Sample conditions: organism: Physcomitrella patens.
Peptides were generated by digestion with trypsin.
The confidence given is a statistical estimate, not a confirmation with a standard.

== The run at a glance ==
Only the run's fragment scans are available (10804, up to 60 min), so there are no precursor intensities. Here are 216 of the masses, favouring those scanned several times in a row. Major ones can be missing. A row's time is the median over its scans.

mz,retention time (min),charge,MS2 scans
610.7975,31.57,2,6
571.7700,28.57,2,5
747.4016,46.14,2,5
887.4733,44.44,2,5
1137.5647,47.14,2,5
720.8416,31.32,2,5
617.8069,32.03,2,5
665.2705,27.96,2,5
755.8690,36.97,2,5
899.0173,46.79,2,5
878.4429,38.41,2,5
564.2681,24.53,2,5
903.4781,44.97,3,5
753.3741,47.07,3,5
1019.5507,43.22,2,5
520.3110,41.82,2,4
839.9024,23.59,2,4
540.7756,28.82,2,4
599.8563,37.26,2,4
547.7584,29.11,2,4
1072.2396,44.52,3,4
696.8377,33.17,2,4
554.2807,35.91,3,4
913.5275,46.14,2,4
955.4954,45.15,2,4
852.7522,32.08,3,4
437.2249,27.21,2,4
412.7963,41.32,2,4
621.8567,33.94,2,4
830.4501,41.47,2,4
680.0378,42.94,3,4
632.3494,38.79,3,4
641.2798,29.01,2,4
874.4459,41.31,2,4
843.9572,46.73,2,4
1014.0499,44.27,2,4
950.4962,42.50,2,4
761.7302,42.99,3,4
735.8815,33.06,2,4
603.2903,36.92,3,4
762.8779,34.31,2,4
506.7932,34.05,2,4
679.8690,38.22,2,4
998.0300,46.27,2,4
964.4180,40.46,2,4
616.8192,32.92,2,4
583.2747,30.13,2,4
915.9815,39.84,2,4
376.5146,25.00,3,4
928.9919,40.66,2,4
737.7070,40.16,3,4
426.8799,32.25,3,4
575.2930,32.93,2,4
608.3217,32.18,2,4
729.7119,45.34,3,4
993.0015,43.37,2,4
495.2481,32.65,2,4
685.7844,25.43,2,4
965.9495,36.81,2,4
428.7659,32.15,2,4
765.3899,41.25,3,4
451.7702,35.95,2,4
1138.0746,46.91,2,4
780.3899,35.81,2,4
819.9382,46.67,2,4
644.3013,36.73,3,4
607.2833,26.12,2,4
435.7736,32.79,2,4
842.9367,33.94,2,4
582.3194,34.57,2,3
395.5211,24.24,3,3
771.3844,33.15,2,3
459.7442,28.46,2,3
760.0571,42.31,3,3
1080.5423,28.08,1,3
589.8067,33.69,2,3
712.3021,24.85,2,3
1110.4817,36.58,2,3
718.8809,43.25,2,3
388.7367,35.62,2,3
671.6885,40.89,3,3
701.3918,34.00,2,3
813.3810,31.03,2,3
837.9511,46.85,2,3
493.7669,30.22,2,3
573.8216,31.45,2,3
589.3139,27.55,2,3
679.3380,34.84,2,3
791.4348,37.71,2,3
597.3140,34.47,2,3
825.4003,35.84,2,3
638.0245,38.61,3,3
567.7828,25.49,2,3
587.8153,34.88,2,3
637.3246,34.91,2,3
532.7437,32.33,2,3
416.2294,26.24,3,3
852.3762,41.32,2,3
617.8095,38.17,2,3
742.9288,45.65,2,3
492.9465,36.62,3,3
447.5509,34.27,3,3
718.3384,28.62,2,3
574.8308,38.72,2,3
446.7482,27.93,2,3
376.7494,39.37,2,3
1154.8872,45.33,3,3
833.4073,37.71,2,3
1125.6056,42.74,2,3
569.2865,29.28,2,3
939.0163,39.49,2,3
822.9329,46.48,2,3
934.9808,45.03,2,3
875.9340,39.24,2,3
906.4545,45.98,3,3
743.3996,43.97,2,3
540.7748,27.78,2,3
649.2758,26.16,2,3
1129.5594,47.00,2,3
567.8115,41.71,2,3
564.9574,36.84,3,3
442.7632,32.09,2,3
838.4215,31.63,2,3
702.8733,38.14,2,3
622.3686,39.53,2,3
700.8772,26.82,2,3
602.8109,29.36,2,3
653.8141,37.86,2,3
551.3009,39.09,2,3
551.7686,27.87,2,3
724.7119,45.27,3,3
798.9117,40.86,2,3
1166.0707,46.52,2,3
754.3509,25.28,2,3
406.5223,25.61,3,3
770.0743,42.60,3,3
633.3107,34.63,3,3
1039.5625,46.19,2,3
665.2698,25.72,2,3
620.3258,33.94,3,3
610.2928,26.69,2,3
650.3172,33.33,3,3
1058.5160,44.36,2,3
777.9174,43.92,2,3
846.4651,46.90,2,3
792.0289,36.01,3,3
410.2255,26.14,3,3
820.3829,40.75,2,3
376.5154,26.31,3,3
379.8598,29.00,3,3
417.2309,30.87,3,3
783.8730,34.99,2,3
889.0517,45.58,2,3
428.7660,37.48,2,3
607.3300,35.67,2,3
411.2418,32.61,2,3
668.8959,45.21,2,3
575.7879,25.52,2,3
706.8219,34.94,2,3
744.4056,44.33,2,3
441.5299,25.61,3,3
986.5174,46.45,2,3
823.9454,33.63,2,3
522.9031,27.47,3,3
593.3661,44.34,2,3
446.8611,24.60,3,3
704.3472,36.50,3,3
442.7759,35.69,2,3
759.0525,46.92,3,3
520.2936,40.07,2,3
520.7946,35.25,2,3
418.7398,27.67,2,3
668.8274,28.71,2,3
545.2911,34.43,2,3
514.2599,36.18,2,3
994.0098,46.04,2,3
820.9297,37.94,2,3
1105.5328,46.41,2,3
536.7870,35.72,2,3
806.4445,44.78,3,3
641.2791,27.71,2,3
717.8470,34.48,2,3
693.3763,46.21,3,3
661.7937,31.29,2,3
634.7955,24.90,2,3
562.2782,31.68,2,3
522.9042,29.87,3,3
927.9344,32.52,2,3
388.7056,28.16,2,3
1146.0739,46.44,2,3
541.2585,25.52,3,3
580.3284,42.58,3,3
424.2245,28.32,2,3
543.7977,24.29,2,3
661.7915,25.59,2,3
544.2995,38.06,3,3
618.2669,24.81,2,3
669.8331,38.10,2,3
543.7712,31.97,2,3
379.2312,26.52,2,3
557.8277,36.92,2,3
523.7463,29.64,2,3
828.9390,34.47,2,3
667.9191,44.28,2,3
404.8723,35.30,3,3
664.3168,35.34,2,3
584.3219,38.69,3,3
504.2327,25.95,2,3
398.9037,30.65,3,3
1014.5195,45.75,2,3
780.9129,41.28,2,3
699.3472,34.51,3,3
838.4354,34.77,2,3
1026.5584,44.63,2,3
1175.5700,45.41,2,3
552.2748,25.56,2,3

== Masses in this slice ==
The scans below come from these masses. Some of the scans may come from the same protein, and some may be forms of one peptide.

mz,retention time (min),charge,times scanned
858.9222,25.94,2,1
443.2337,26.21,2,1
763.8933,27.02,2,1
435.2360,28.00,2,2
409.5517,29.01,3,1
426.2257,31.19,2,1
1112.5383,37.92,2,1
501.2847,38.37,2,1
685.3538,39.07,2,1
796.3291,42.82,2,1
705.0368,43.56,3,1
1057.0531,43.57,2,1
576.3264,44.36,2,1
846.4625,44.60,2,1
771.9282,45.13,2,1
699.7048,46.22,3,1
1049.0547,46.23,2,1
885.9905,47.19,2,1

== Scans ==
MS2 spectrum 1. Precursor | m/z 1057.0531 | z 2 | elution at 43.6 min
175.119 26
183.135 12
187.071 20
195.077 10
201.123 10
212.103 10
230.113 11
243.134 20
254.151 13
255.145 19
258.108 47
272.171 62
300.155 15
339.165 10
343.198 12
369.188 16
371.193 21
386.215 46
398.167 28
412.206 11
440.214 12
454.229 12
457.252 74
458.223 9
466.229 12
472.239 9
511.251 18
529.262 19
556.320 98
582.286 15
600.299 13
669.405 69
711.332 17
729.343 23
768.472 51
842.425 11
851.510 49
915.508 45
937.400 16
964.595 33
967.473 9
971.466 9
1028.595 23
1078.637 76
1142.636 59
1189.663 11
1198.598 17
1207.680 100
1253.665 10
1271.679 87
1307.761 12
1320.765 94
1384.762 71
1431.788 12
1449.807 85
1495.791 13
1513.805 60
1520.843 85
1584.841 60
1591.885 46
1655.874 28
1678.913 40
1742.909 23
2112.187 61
Peak annotations: 175.119 y1, 272.171 y2, 386.215 y3, 457.252 y4, 556.320 y5, 669.405 y6, 768.472 y7, 915.508 y8, 1028.595 y9, 1142.636 y10, 1271.679 y11, 1384.762 y12, 1513.805 y13, 1584.841 y14, 1655.874 y15, 1742.909 y16, 258.108 b3, 371.193 b4, 458.223 b5, 529.262 b6, 600.299 b7, 729.343 b8, 842.425 b9, 971.466 b10, 1198.598 b12, 255.145 y2-NH3, 369.188 y3-NH3, 851.510 y8-CH4SO, 964.595 y9-CH4SO, 1078.637 y10-CH4SO, 1207.680 y11-CH4SO, 1253.665 y11-H2O, 1320.765 y12-CH4SO, 1449.807 y13-CH4SO, 1495.791 y13-H2O, 1520.843 y14-CH4SO, 1591.885 y15-CH4SO, 1678.913 y16-CH4SO, 440.214 b5-H2O, 511.251 b6-H2O, 582.286 b7-H2O, 711.332 b8-H2O, 230.113 a3, 343.198 a4, 187.071 internal GE, 201.123 internal LS, 212.103 internal NP, 243.134 internal EL, 300.155 internal GEL
Peptide candidates: {"AGELSAAELENLM[Oxidation]VIVANPR": 0.99}
From: Ribosomal protein S18 (PHYPA_029438, A0A2K1IDD7, Physcomitrium patens)

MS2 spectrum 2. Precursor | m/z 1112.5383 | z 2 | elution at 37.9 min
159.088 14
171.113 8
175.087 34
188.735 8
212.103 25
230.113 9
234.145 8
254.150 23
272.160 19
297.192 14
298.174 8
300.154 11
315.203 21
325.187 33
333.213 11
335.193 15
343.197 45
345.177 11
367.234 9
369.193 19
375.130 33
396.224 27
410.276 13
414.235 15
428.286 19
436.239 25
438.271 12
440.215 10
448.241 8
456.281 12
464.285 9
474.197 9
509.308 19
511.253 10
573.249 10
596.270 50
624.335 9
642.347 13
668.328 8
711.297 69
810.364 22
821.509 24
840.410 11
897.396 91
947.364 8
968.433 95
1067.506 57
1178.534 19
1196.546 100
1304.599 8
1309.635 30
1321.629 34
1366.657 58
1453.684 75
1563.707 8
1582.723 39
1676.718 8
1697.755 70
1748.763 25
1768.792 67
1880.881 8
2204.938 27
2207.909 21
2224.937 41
Peak annotations: 234.145 y2, 335.193 y3, 436.239 y4, 596.270 y5, 711.297 y6, 810.364 y7, 897.396 y8, 968.433 y9, 1067.506 y10, 1196.546 y11, 1309.635 y12, 1366.657 y13, 1453.684 y14, 1582.723 y15, 1697.755 y16, 1768.792 y17, 171.113 b2, 272.160 b3, 343.197 b4, 456.281 b5, 642.347 b7, 1178.534 y11-H2O, 254.150 b3-H2O, 325.187 b4-H2O, 438.271 b5-H2O, 509.308 b6-H2O, 624.335 b7-H2O, 840.410 b9-H2O, 315.203 a4, 428.286 a5, 212.103 internal GTA-H2O, 230.113 internal GTA, 300.154 internal LAD, 375.130 internal VDC[Carbamidomethyl]
Peptide candidates: {"LGTALADESGIEVASVDC[Carbamidomethyl]TTSK": 0.99}
From: Thioredoxin domain-containing protein (LOC112283463, A0A2K1KE52, Physcomitrium patens)

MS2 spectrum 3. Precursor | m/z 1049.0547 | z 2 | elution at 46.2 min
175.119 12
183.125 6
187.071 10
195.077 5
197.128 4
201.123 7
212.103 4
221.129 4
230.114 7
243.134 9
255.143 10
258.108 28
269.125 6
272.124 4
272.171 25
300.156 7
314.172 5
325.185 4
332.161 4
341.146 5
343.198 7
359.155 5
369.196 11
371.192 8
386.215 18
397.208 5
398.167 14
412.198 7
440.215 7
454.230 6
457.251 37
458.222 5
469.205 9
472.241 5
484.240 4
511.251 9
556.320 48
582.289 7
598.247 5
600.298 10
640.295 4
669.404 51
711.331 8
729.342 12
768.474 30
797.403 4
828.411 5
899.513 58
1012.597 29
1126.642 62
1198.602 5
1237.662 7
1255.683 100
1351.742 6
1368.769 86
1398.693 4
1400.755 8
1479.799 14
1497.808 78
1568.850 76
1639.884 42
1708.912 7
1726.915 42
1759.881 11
Against scan 1, the neutral mass is about 16.00 Da lighter. Recurring here: scan 1's b12, y1, y2, y3, y4, y5, y6 and y7. Shifted by that mass: scan 1's y8 to 899.513, y9 to 1012.597, y10 to 1126.642, y11 to 1255.683, y12 to 1368.769.
Peak annotations: 175.119 y1, 272.171 y2, 386.215 y3, 457.251 y4, 556.320 y5, 669.404 y6, 768.474 y7, 899.513 y8, 1012.597 y9, 1126.642 y10, 1255.683 y11, 1368.769 y12, 1497.808 y13, 1568.850 y14, 1639.884 y15, 1726.915 y16, 258.108 b3, 371.192 b4, 458.222 b5, 600.298 b7, 729.342 b8, 1198.602 b12, 255.143 y2-NH3, 1237.662 y11-H2O, 1351.742 y12-NH3, 1479.799 y13-H2O, 1708.912 y16-H2O, 440.215 b5-H2O, 511.251 b6-H2O, 582.289 b7-H2O, 711.331 b8-H2O, 230.114 a3, 343.198 a4, 187.071 internal GE, 201.123 internal LS, 212.103 internal NP, 243.134 internal EL, 272.124 internal AAE, 300.156 internal GEL, 314.172 internal AEL, 359.155 internal SAAE
Peptide candidates: {"AGELSAAELENLMVIVANPR": 0.99}
From: Ribosomal protein S18 (PHYPA_029438, A0A2K1IDD7, Physcomitrium patens)

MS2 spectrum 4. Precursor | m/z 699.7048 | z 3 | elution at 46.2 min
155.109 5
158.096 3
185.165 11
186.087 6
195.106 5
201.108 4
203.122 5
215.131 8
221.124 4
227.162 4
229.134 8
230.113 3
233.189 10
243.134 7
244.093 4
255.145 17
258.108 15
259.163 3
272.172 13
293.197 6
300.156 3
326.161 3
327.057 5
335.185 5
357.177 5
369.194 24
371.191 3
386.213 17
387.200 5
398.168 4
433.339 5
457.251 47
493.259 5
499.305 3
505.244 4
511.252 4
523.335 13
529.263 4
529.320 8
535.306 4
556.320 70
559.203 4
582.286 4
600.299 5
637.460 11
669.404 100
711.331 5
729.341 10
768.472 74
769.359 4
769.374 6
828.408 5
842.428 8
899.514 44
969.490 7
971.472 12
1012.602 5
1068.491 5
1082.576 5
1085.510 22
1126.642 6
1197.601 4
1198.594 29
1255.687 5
Same neutral mass as scan 3, at another charge and at about the same time. Shared peaks include that scan's y4, y5, y6, y7, y8, y9, y10 and y11.
Peak annotations: 272.172 y2, 386.213 y3, 457.251 y4, 556.320 y5, 669.404 y6, 768.472 y7, 899.514 y8, 1012.602 y9, 1126.642 y10, 1255.687 y11, 258.108 b3, 371.191 b4, 529.263 b6, 600.299 b7, 729.341 b8, 842.428 b9, 971.472 b10, 1085.510 b11, 1198.594 b12, 255.145 y2-NH3, 511.252 b6-H2O, 582.286 b7-H2O, 711.331 b8-H2O, 1068.491 b11-NH3, 230.113 a3, 186.087 internal AN, 243.134 internal EL, 244.093 internal EN, 300.156 internal GEL, 357.177 internal LEN
Peptide candidates: {"AGELSAAELENLMVIVANPR": 0.99}
From: Ribosomal protein S18 (PHYPA_029438, A0A2K1IDD7, Physcomitrium patens)

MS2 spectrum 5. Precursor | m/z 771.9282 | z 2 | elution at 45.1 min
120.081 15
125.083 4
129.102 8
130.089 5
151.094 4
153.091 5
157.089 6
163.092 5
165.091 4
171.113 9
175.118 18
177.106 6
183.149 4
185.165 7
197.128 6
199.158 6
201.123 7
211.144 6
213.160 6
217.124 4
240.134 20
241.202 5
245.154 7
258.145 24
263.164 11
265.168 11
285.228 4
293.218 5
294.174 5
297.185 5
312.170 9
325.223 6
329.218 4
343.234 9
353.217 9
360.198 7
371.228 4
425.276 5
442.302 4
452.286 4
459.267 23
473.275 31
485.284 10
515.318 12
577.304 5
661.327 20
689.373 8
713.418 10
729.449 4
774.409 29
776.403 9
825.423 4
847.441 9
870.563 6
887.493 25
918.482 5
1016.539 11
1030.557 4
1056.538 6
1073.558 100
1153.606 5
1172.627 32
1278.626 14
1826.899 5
Peak annotations: 175.118 y1, 360.198 y3, 459.267 y4, 661.327 y6, 774.409 y7, 887.493 y8, 1016.539 y9, 1073.558 y10, 1172.627 y11, 171.113 b2, 258.145 b3, 371.228 b4, 1056.538 y10-NH3, 240.134 b3-H2O, 353.217 b4-H2O, 452.286 b5-H2O, 343.234 a4, 185.165 internal LV-CO, 201.123 internal SL, 213.160 internal LV
Peptide candidates: {"IGSLVGELLSDVGQR": 0.99}
From: Uncharacterized protein (LOC112293114, A9SI59, Physcomitrium patens)

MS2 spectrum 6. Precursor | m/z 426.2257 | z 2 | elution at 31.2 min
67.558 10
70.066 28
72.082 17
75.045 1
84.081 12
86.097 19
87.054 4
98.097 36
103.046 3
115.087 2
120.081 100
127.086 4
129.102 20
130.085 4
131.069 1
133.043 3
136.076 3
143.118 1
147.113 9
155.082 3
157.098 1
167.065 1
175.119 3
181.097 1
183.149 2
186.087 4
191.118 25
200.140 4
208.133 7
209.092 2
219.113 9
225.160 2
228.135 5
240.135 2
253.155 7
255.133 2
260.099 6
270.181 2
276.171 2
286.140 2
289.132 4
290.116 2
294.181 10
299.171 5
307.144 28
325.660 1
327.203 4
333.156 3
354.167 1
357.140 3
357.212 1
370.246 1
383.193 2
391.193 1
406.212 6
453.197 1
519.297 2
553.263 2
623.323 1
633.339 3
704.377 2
Peak annotations: 147.113 y1, 307.144 y2, 406.212 y3, 519.297 y4, 633.339 y5, 704.377 y6, 219.113 b2, 333.156 b3, 129.102 y1-H2O, 130.085 y1-NH3, 289.132 y2-H2O, 290.116 y2-NH3, 191.118 a2, 186.087 internal AN, 200.140 internal NL-CO, 228.135 internal NL, 299.171 internal ANL, 327.203 internal NLV, 72.082 imm V, 84.081 imm K-NH3, 86.097 imm L/I, 87.054 imm N, 120.081 imm F, 133.043 imm C(cam)
Peptide candidates: {"FANLVC[Carbamidomethyl]K": 0.99}
From: Ribosomal protein S18 (PHYPA_029438, A0A2K1IDD7, Physcomitrium patens)

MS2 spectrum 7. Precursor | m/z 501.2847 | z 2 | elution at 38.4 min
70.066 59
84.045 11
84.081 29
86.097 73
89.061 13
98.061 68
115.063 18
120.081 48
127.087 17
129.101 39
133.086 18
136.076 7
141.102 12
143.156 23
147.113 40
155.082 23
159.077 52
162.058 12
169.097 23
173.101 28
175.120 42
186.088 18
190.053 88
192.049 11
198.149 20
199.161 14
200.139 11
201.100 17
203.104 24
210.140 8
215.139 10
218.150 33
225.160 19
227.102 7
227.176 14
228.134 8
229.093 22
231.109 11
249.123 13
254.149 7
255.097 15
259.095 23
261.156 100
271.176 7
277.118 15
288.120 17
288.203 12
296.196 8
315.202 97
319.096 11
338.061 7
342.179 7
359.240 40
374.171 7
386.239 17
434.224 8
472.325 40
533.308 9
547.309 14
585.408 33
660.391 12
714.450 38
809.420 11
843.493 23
Peak annotations: 175.120 y1, 288.203 y2, 359.240 y3, 472.325 y4, 585.408 y5, 714.450 y6, 843.493 y7, 159.077 b2, 288.120 b3, 271.176 y2-NH3, 84.045 imm E-H2O, 86.097 imm L/I
Peptide candidates: {"SAEELLALR": 0.99}
From: Small ribosomal subunit protein uS3m (rps3, Q1XG99, Physcomitrium patens)

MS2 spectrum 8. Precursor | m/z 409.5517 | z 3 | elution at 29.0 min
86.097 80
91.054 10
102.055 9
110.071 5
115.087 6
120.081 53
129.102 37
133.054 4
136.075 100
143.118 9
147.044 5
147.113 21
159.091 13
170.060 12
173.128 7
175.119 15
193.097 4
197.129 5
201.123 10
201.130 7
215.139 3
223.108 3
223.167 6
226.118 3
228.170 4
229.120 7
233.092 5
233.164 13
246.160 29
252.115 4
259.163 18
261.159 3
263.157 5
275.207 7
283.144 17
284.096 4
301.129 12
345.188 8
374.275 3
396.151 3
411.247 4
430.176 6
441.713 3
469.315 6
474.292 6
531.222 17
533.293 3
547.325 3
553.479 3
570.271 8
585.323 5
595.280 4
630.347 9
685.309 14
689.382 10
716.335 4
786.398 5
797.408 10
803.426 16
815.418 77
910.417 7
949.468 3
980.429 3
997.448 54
Peak annotations: 147.113 y1, 275.207 y2, 374.275 y3, 689.382 y6, 803.426 y7, 261.159 b2, 595.280 b5, 129.102 y1-H2O, 786.398 y7-NH3, 949.468 y8-NH3, 233.164 a2, 86.097 imm L/I, 102.055 imm E, 120.081 imm F, 136.075 imm Y
Peptide candidates: {"IFYNGEEVKK": 0.99}
From: Thioredoxin domain-containing protein (LOC112283463, A0A2K1KE52, Physcomitrium patens)

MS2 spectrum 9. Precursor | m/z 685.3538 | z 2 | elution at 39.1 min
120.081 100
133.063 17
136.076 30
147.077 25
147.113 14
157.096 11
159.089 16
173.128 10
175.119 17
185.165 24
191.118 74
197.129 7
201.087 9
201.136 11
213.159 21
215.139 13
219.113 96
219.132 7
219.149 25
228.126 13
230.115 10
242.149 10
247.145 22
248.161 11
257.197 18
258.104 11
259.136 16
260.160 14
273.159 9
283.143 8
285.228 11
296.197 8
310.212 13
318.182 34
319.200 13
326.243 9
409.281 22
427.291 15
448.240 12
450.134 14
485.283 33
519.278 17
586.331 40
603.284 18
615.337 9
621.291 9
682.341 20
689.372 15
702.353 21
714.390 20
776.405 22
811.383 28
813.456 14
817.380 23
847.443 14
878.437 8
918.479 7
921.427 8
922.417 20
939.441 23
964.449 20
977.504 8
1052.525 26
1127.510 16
Peak annotations: 147.113 y1, 248.161 y2, 319.200 y3, 448.240 y4, 519.278 y5, 682.341 y6, 811.383 y7, 939.441 y8, 1052.525 y9, 219.113 b2, 318.182 b3, 921.427 y8-H2O, 922.417 y8-NH3, 191.118 a2, 185.165 internal VL-CO, 201.087 internal AE, 213.159 internal VL, 219.149 internal FV-CO, 242.149 internal LQ, 247.145 internal FV, 120.081 imm F, 136.076 imm Y
Peptide candidates: {"AFVLQEYAEATK": 0.99}
From: Thioredoxin domain-containing protein (LOC112283463, A0A2K1KE52, Physcomitrium patens)

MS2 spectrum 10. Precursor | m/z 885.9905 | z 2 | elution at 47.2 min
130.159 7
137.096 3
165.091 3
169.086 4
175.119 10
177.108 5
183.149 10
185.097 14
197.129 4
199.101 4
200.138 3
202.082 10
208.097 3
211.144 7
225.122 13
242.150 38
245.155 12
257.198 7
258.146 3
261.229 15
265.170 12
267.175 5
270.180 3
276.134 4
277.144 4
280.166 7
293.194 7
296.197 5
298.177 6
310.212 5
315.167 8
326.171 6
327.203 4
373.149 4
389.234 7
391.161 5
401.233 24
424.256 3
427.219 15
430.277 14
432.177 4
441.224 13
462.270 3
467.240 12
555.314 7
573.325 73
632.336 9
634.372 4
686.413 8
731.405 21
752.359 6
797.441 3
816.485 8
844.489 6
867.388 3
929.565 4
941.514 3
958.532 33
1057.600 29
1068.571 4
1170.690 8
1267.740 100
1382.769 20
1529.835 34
Peak annotations: 175.119 y1, 430.277 y4, 632.336 y6, 731.405 y7, 844.489 y8, 958.532 y9, 1057.600 y10, 1170.690 y11, 1267.740 y12, 634.372 y12++, 1382.769 y13, 1529.835 y14, 242.150 b2, 941.514 y9-NH3, 225.122 b2-NH3, 183.149 internal PI-CO, 211.144 internal PI, 276.134 internal QF, 310.212 internal PIV, 326.171 internal DPI, 327.203 internal IVN, 391.161 internal QFD, 424.256 internal PIVN
Peptide candidates: {"IQFDPIVNIVSDLAAR": 0.99}
From: Small ribosomal subunit protein uS3m (rps3, Q1XG99, Physcomitrium patens)

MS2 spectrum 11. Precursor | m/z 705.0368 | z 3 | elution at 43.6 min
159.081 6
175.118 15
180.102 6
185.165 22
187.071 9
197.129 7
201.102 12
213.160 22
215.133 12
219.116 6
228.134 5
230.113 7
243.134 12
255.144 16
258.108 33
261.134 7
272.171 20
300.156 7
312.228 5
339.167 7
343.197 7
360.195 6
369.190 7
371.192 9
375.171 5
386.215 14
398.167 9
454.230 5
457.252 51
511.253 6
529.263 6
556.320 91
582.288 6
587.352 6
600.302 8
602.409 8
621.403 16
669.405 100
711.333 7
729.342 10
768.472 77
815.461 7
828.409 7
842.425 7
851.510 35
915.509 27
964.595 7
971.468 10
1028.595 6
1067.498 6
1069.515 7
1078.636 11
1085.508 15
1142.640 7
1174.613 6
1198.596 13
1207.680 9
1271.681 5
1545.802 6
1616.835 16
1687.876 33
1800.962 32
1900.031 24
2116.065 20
Same neutral mass as scan 1, in a different charge state and at about the same time. Shared peaks include scan 1's y4, y5, y6, y7, y8, y9, y10 and y11.
Peak annotations: 175.118 y1, 272.171 y2, 386.215 y3, 457.252 y4, 556.320 y5, 669.405 y6, 768.472 y7, 915.509 y8, 1028.595 y9, 1142.640 y10, 1271.681 y11, 258.108 b3, 371.192 b4, 529.263 b6, 600.302 b7, 729.342 b8, 842.425 b9, 971.468 b10, 1085.508 b11, 1198.596 b12, 255.144 y2-NH3, 369.190 y3-NH3, 851.510 y8-CH4SO, 964.595 y9-CH4SO, 1078.636 y10-CH4SO, 1207.680 y11-CH4SO, 511.253 b6-H2O, 582.288 b7-H2O, 711.333 b8-H2O, 1067.498 b11-H2O, 230.113 a3, 343.197 a4, 187.071 internal GE, 228.134 internal NL, 243.134 internal EL, 300.156 internal GEL, 360.195 internal LM[Oxidation]V, 375.171 internal NLM[Oxidation]
Peptide candidates: {"AGELSAAELENLM[Oxidation]VIVANPR": 0.99}
From: Ribosomal protein S18 (PHYPA_029438, A0A2K1IDD7, Physcomitrium patens)
Apparently also in the isolation window: VLVLAATNRPFDLDEAVIR (3+), giving 213.160 b2, 312.228 b3, 587.352 y5, 815.461 y7, 1174.613 y10, 1545.802 y13, 1616.835 y14, 1687.876 y15, 1800.962 y16, 1900.031 y17

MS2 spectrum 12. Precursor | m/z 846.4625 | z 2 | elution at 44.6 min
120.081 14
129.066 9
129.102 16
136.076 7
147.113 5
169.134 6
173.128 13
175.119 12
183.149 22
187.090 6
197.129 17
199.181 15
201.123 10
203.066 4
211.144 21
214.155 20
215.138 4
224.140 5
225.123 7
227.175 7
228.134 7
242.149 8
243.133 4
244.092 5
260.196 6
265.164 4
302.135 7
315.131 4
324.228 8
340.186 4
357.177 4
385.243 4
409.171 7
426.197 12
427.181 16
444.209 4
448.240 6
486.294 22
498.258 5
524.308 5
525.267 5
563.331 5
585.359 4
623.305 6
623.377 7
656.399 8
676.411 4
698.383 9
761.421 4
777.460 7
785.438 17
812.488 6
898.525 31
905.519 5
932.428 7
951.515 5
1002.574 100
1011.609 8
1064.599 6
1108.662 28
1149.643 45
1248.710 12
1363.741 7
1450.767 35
Peak annotations: 175.119 y1, 563.331 y5, 676.411 y6, 777.460 y7, 905.519 y8, 1002.574 y9, 1149.643 y10, 1248.710 y11, 1363.741 y12, 1450.767 y13, 242.149 b2, 444.209 b4, 224.140 b2-H2O, 225.123 b2-NH3, 426.197 b4-H2O, 427.181 b4-NH3, 525.267 b5-H2O, 214.155 a2, 173.128 internal IS-CO, 197.129 internal TI-H2O, 201.123 internal IS, 203.066 internal SD, 215.138 internal TI, 302.135 internal SDV, 120.081 imm F
Peptide candidates: {"QISDVFPQTIFAAVR": 0.99}
From: Small ribosomal subunit protein uS3m (rps3, Q1XG99, Physcomitrium patens)

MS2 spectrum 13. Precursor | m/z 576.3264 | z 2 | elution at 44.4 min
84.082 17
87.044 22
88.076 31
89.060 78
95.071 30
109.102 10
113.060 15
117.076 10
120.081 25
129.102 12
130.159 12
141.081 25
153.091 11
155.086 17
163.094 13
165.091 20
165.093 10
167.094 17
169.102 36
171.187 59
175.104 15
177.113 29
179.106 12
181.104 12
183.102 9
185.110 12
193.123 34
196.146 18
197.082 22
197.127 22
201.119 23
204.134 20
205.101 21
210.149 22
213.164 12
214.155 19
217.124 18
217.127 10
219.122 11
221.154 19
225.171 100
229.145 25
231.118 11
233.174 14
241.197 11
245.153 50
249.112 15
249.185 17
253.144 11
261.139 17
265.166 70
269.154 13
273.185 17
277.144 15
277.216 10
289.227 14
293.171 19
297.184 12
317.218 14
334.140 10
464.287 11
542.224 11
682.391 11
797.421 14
Peak annotations: 204.134 y2, 317.218 y3, 464.287 y4, 682.391 y6, 797.421 y7, 129.102 y1-H2O, 214.155 a2, 84.082 imm K-NH3, 120.081 imm F
Peptide candidates: {"QLLDAFFLGK": 0.90}
From: Uncharacterized protein (LOC112293114, A9SI59, Physcomitrium patens)

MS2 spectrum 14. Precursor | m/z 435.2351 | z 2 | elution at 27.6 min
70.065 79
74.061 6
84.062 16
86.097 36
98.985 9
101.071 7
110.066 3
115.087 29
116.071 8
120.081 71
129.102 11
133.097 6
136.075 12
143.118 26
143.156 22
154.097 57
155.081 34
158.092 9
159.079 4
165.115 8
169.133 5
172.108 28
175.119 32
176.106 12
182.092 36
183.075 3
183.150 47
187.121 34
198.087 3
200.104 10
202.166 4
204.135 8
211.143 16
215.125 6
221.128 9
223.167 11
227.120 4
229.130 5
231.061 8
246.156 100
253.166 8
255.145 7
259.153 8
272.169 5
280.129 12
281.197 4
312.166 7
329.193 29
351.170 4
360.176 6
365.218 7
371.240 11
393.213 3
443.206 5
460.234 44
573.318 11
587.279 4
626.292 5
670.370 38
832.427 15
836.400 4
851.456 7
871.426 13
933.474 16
Peak annotations: 175.119 y1, 272.169 y2, 329.193 y3, 460.234 y4, 573.318 y5, 670.370 y6, 200.104 b2, 158.092 y1-NH3, 255.145 y2-NH3, 312.166 y3-NH3, 443.206 y4-NH3, 182.092 b2-H2O, 183.075 b2-NH3, 280.129 b3-NH3, 393.213 b4-NH3, 101.071 a1, 172.108 a2, 70.065 imm P, 86.097 imm L/I
Peptide candidates: {"QAPIMGPR": 0.99}
From: Uncharacterized protein (PHYPADRAFT_143643, A0ABF7PHH1, Physcomitrium patens)

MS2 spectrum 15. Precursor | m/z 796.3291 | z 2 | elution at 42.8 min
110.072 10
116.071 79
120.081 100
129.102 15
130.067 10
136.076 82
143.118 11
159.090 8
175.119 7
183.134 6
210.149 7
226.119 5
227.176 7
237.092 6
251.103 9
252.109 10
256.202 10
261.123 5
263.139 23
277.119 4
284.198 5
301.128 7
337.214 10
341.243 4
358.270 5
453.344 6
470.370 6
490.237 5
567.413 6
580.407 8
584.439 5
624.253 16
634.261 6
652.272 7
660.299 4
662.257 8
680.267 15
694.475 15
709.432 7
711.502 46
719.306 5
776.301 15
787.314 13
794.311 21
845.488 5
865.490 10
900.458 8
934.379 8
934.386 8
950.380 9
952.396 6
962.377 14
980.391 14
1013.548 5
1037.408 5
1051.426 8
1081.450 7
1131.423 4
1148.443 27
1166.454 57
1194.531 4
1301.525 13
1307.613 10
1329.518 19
Peak annotations: 116.071 y1, 263.139 y2, 680.267 b5, 794.311 b6, 980.391 b7, 1051.426 b8, 1166.454 b9, 1329.518 b10, 662.257 b5-H2O, 776.301 b6-H2O, 962.377 b7-H2O, 1148.443 b9-H2O, 652.272 a5, 952.396 a7, 1301.525 a10, 251.103 internal SY, 252.109 internal HN, 301.128 internal YH, 110.072 imm H, 120.081 imm F, 136.076 imm Y, 159.090 imm W
Peptide candidates: {"ESYYHNWADYFP": 0.99}
From: Uncharacterized protein (LOC112275862, A0A2K1IK78, Physcomitrium patens)

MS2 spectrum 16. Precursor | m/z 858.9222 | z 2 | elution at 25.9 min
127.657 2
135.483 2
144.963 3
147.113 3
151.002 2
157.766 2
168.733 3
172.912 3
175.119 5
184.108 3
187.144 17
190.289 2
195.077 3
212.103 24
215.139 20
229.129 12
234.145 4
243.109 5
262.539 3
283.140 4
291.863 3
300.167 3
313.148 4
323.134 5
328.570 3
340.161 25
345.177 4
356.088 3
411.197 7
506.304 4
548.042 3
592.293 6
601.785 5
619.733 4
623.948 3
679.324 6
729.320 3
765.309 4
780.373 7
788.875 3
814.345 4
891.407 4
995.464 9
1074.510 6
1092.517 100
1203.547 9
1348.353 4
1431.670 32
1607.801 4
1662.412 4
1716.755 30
Peak annotations: 147.113 y1, 234.145 y2, 592.293 y5, 679.324 y6, 780.373 y7, 995.464 y9, 1092.517 y10, 1431.670 y13, 215.139 b2, 345.177 y3-H2O, 891.407 y8-NH3, 1074.510 y10-H2O, 1203.547 y11-NH3, 601.785 y11-H2O++, 187.144 a2, 184.108 internal PN-CO, 212.103 internal PN, 243.109 internal NQ, 283.140 internal APN, 313.148 internal QPS, 340.161 internal PNQ, 411.197 internal APNQ
Peptide candidates: {"TLAPNQPSQTSTQESK": 0.99}
From: SLH domain-containing protein (LOC112275888, A0A2K1IK87, Physcomitrium patens)

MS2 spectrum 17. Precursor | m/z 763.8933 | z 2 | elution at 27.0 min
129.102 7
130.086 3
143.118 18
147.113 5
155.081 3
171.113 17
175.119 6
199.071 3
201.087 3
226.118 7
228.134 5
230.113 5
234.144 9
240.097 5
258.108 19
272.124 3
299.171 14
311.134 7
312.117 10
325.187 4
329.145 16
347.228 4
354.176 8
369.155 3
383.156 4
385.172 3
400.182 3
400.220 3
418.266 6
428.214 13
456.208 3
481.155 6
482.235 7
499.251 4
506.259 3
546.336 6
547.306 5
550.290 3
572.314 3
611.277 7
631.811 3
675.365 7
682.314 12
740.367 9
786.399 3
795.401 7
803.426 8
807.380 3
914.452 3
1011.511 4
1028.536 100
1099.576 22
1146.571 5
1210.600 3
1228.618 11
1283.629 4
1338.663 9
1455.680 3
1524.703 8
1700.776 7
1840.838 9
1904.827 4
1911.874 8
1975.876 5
Peak annotations: 147.113 y1, 234.144 y2, 347.228 y3, 418.266 y4, 547.306 y5, 675.365 y6, 803.426 y7, 1028.536 y9, 1099.576 y10, 550.290 y10++, 1228.618 y11, 171.113 b2, 299.171 b3, 428.214 b4, 499.251 b5, 129.102 y1-H2O, 130.086 y1-NH3, 786.399 y7-NH3, 914.452 y8-NH3, 1011.511 y9-NH3, 506.259 y9-NH3++, 1210.600 y11-H2O, 1338.663 y12-H2O, 143.118 a2, 400.220 a4, 201.087 internal EA, 226.118 internal PQ, 228.134 internal VQ, 230.113 internal QE-CO, 240.097 internal QE-H2O, 258.108 internal QE, 311.134 internal QEA-H2O, 329.145 internal QEA, 354.176 internal PQQ, 482.235 internal PQQQ, 611.277 internal PQQQE, 682.314 internal PQQQEA
Peptide candidates: {"AVQEAPQQQEALSK": 0.99}
From: SLH domain-containing protein (LOC112275888, A0A2K1IK87, Physcomitrium patens)

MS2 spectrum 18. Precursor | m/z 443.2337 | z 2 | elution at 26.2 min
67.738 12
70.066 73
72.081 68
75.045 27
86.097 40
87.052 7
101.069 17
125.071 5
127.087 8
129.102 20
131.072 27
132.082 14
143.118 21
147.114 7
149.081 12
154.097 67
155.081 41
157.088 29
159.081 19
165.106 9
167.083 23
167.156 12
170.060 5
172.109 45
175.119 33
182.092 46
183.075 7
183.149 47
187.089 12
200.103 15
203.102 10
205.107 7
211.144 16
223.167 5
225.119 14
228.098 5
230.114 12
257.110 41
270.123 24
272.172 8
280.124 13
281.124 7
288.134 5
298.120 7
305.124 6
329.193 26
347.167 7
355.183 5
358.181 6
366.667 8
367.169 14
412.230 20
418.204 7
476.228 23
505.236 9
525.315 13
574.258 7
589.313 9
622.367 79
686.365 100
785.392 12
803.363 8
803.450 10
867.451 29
Compared with scan 14, this peptide measures about 16.00 Da heavier. Recurring here: scan 14's b2, y1, y2 and y3. Shifted by that mass: that scan's y4 to 476.228, y5 to 589.313, y6 to 686.365.
Peak annotations: 175.119 y1, 272.172 y2, 329.193 y3, 476.228 y4, 589.313 y5, 686.365 y6, 200.103 b2, 412.230 y4-CH4SO, 525.315 y5-CH4SO, 622.367 y6-CH4SO, 182.092 b2-H2O, 183.075 b2-NH3, 101.069 a1, 172.109 a2, 358.181 internal PIM[Oxidation], 70.066 imm P, 86.097 imm L/I
Peptide candidates: {"QAPIM[Oxidation]GPR": 0.99}
From: Uncharacterized protein (PHYPADRAFT_143643, A0ABF7PHH1, Physcomitrium patens)

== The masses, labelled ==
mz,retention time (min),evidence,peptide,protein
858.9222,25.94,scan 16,TLAPNQPSQTSTQESK,SLH domain-containing protein (A0A2K1IK87)
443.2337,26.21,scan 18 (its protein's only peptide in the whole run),QAPIM[Oxidation]GPR,Uncharacterized protein (A0ABF7PHH1) (rests on one peptide)
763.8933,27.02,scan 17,AVQEAPQQQEALSK,SLH domain-containing protein (A0A2K1IK87)
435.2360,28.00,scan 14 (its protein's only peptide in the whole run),QAPIMGPR,Uncharacterized protein (A0ABF7PHH1) (rests on one peptide)
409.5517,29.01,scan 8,IFYNGEEVKK,Thioredoxin domain-containing protein (A0A2K1KE52)
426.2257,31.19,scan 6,FANLVC[Carbamidomethyl]K,Ribosomal protein S18 (A0A2K1IDD7)
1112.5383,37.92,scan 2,LGTALADESGIEVASVDC[Carbamidomethyl]TTSK,Thioredoxin domain-containing protein (A0A2K1KE52)
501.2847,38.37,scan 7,SAEELLALR,rps3
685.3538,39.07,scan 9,AFVLQEYAEATK,Thioredoxin domain-containing protein (A0A2K1KE52)
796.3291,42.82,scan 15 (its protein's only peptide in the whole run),ESYYHNWADYFP,Uncharacterized protein (A0A2K1IK78) (rests on one peptide)
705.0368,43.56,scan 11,AGELSAAELENLM[Oxidation]VIVANPR,Ribosomal protein S18 (A0A2K1IDD7)
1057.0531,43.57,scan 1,AGELSAAELENLM[Oxidation]VIVANPR,Ribosomal protein S18 (A0A2K1IDD7)
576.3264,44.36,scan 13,QLLDAFFLGK,Uncharacterized protein (A9SI59)
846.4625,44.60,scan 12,QISDVFPQTIFAAVR,rps3
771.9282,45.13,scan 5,IGSLVGELLSDVGQR,Uncharacterized protein (A9SI59)
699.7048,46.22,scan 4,AGELSAAELENLMVIVANPR,Ribosomal protein S18 (A0A2K1IDD7)
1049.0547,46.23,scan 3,AGELSAAELENLMVIVANPR,Ribosomal protein S18 (A0A2K1IDD7)
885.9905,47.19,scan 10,IQFDPIVNIVSDLAAR,rps3

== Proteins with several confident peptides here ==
- Scans 1, 3, 4, 6 and 11: 2 peptides of Ribosomal protein S18 (PHYPA_029438, A0A2K1IDD7, Physcomitrium patens). These scans cover residues 99-105 and 115-134 of its 211 residues.
- Scans 2, 8 and 9: 3 peptides of Thioredoxin domain-containing protein (LOC112283463, A0A2K1KE52, Physcomitrium patens). These scans cover residues 64-85, 101-110 and 122-133 of its 143 residues.
- Scans 5 and 13: 2 peptides of Uncharacterized protein (LOC112293114, A9SI59, Physcomitrium patens). These scans cover residues 68-77 and 87-101 of its 203 residues.
- Scans 7, 10 and 12: 3 peptides of Small ribosomal subunit protein uS3m (rps3, Q1XG99, Physcomitrium patens). These scans cover residues 173-187, 205-220 and 319-327 of its 535 residues.
- Scans 16 and 17: 2 peptides of SLH domain-containing protein (LOC112275888, A0A2K1IK87, Physcomitrium patens). These scans cover residues 123-152 of its 761 residues.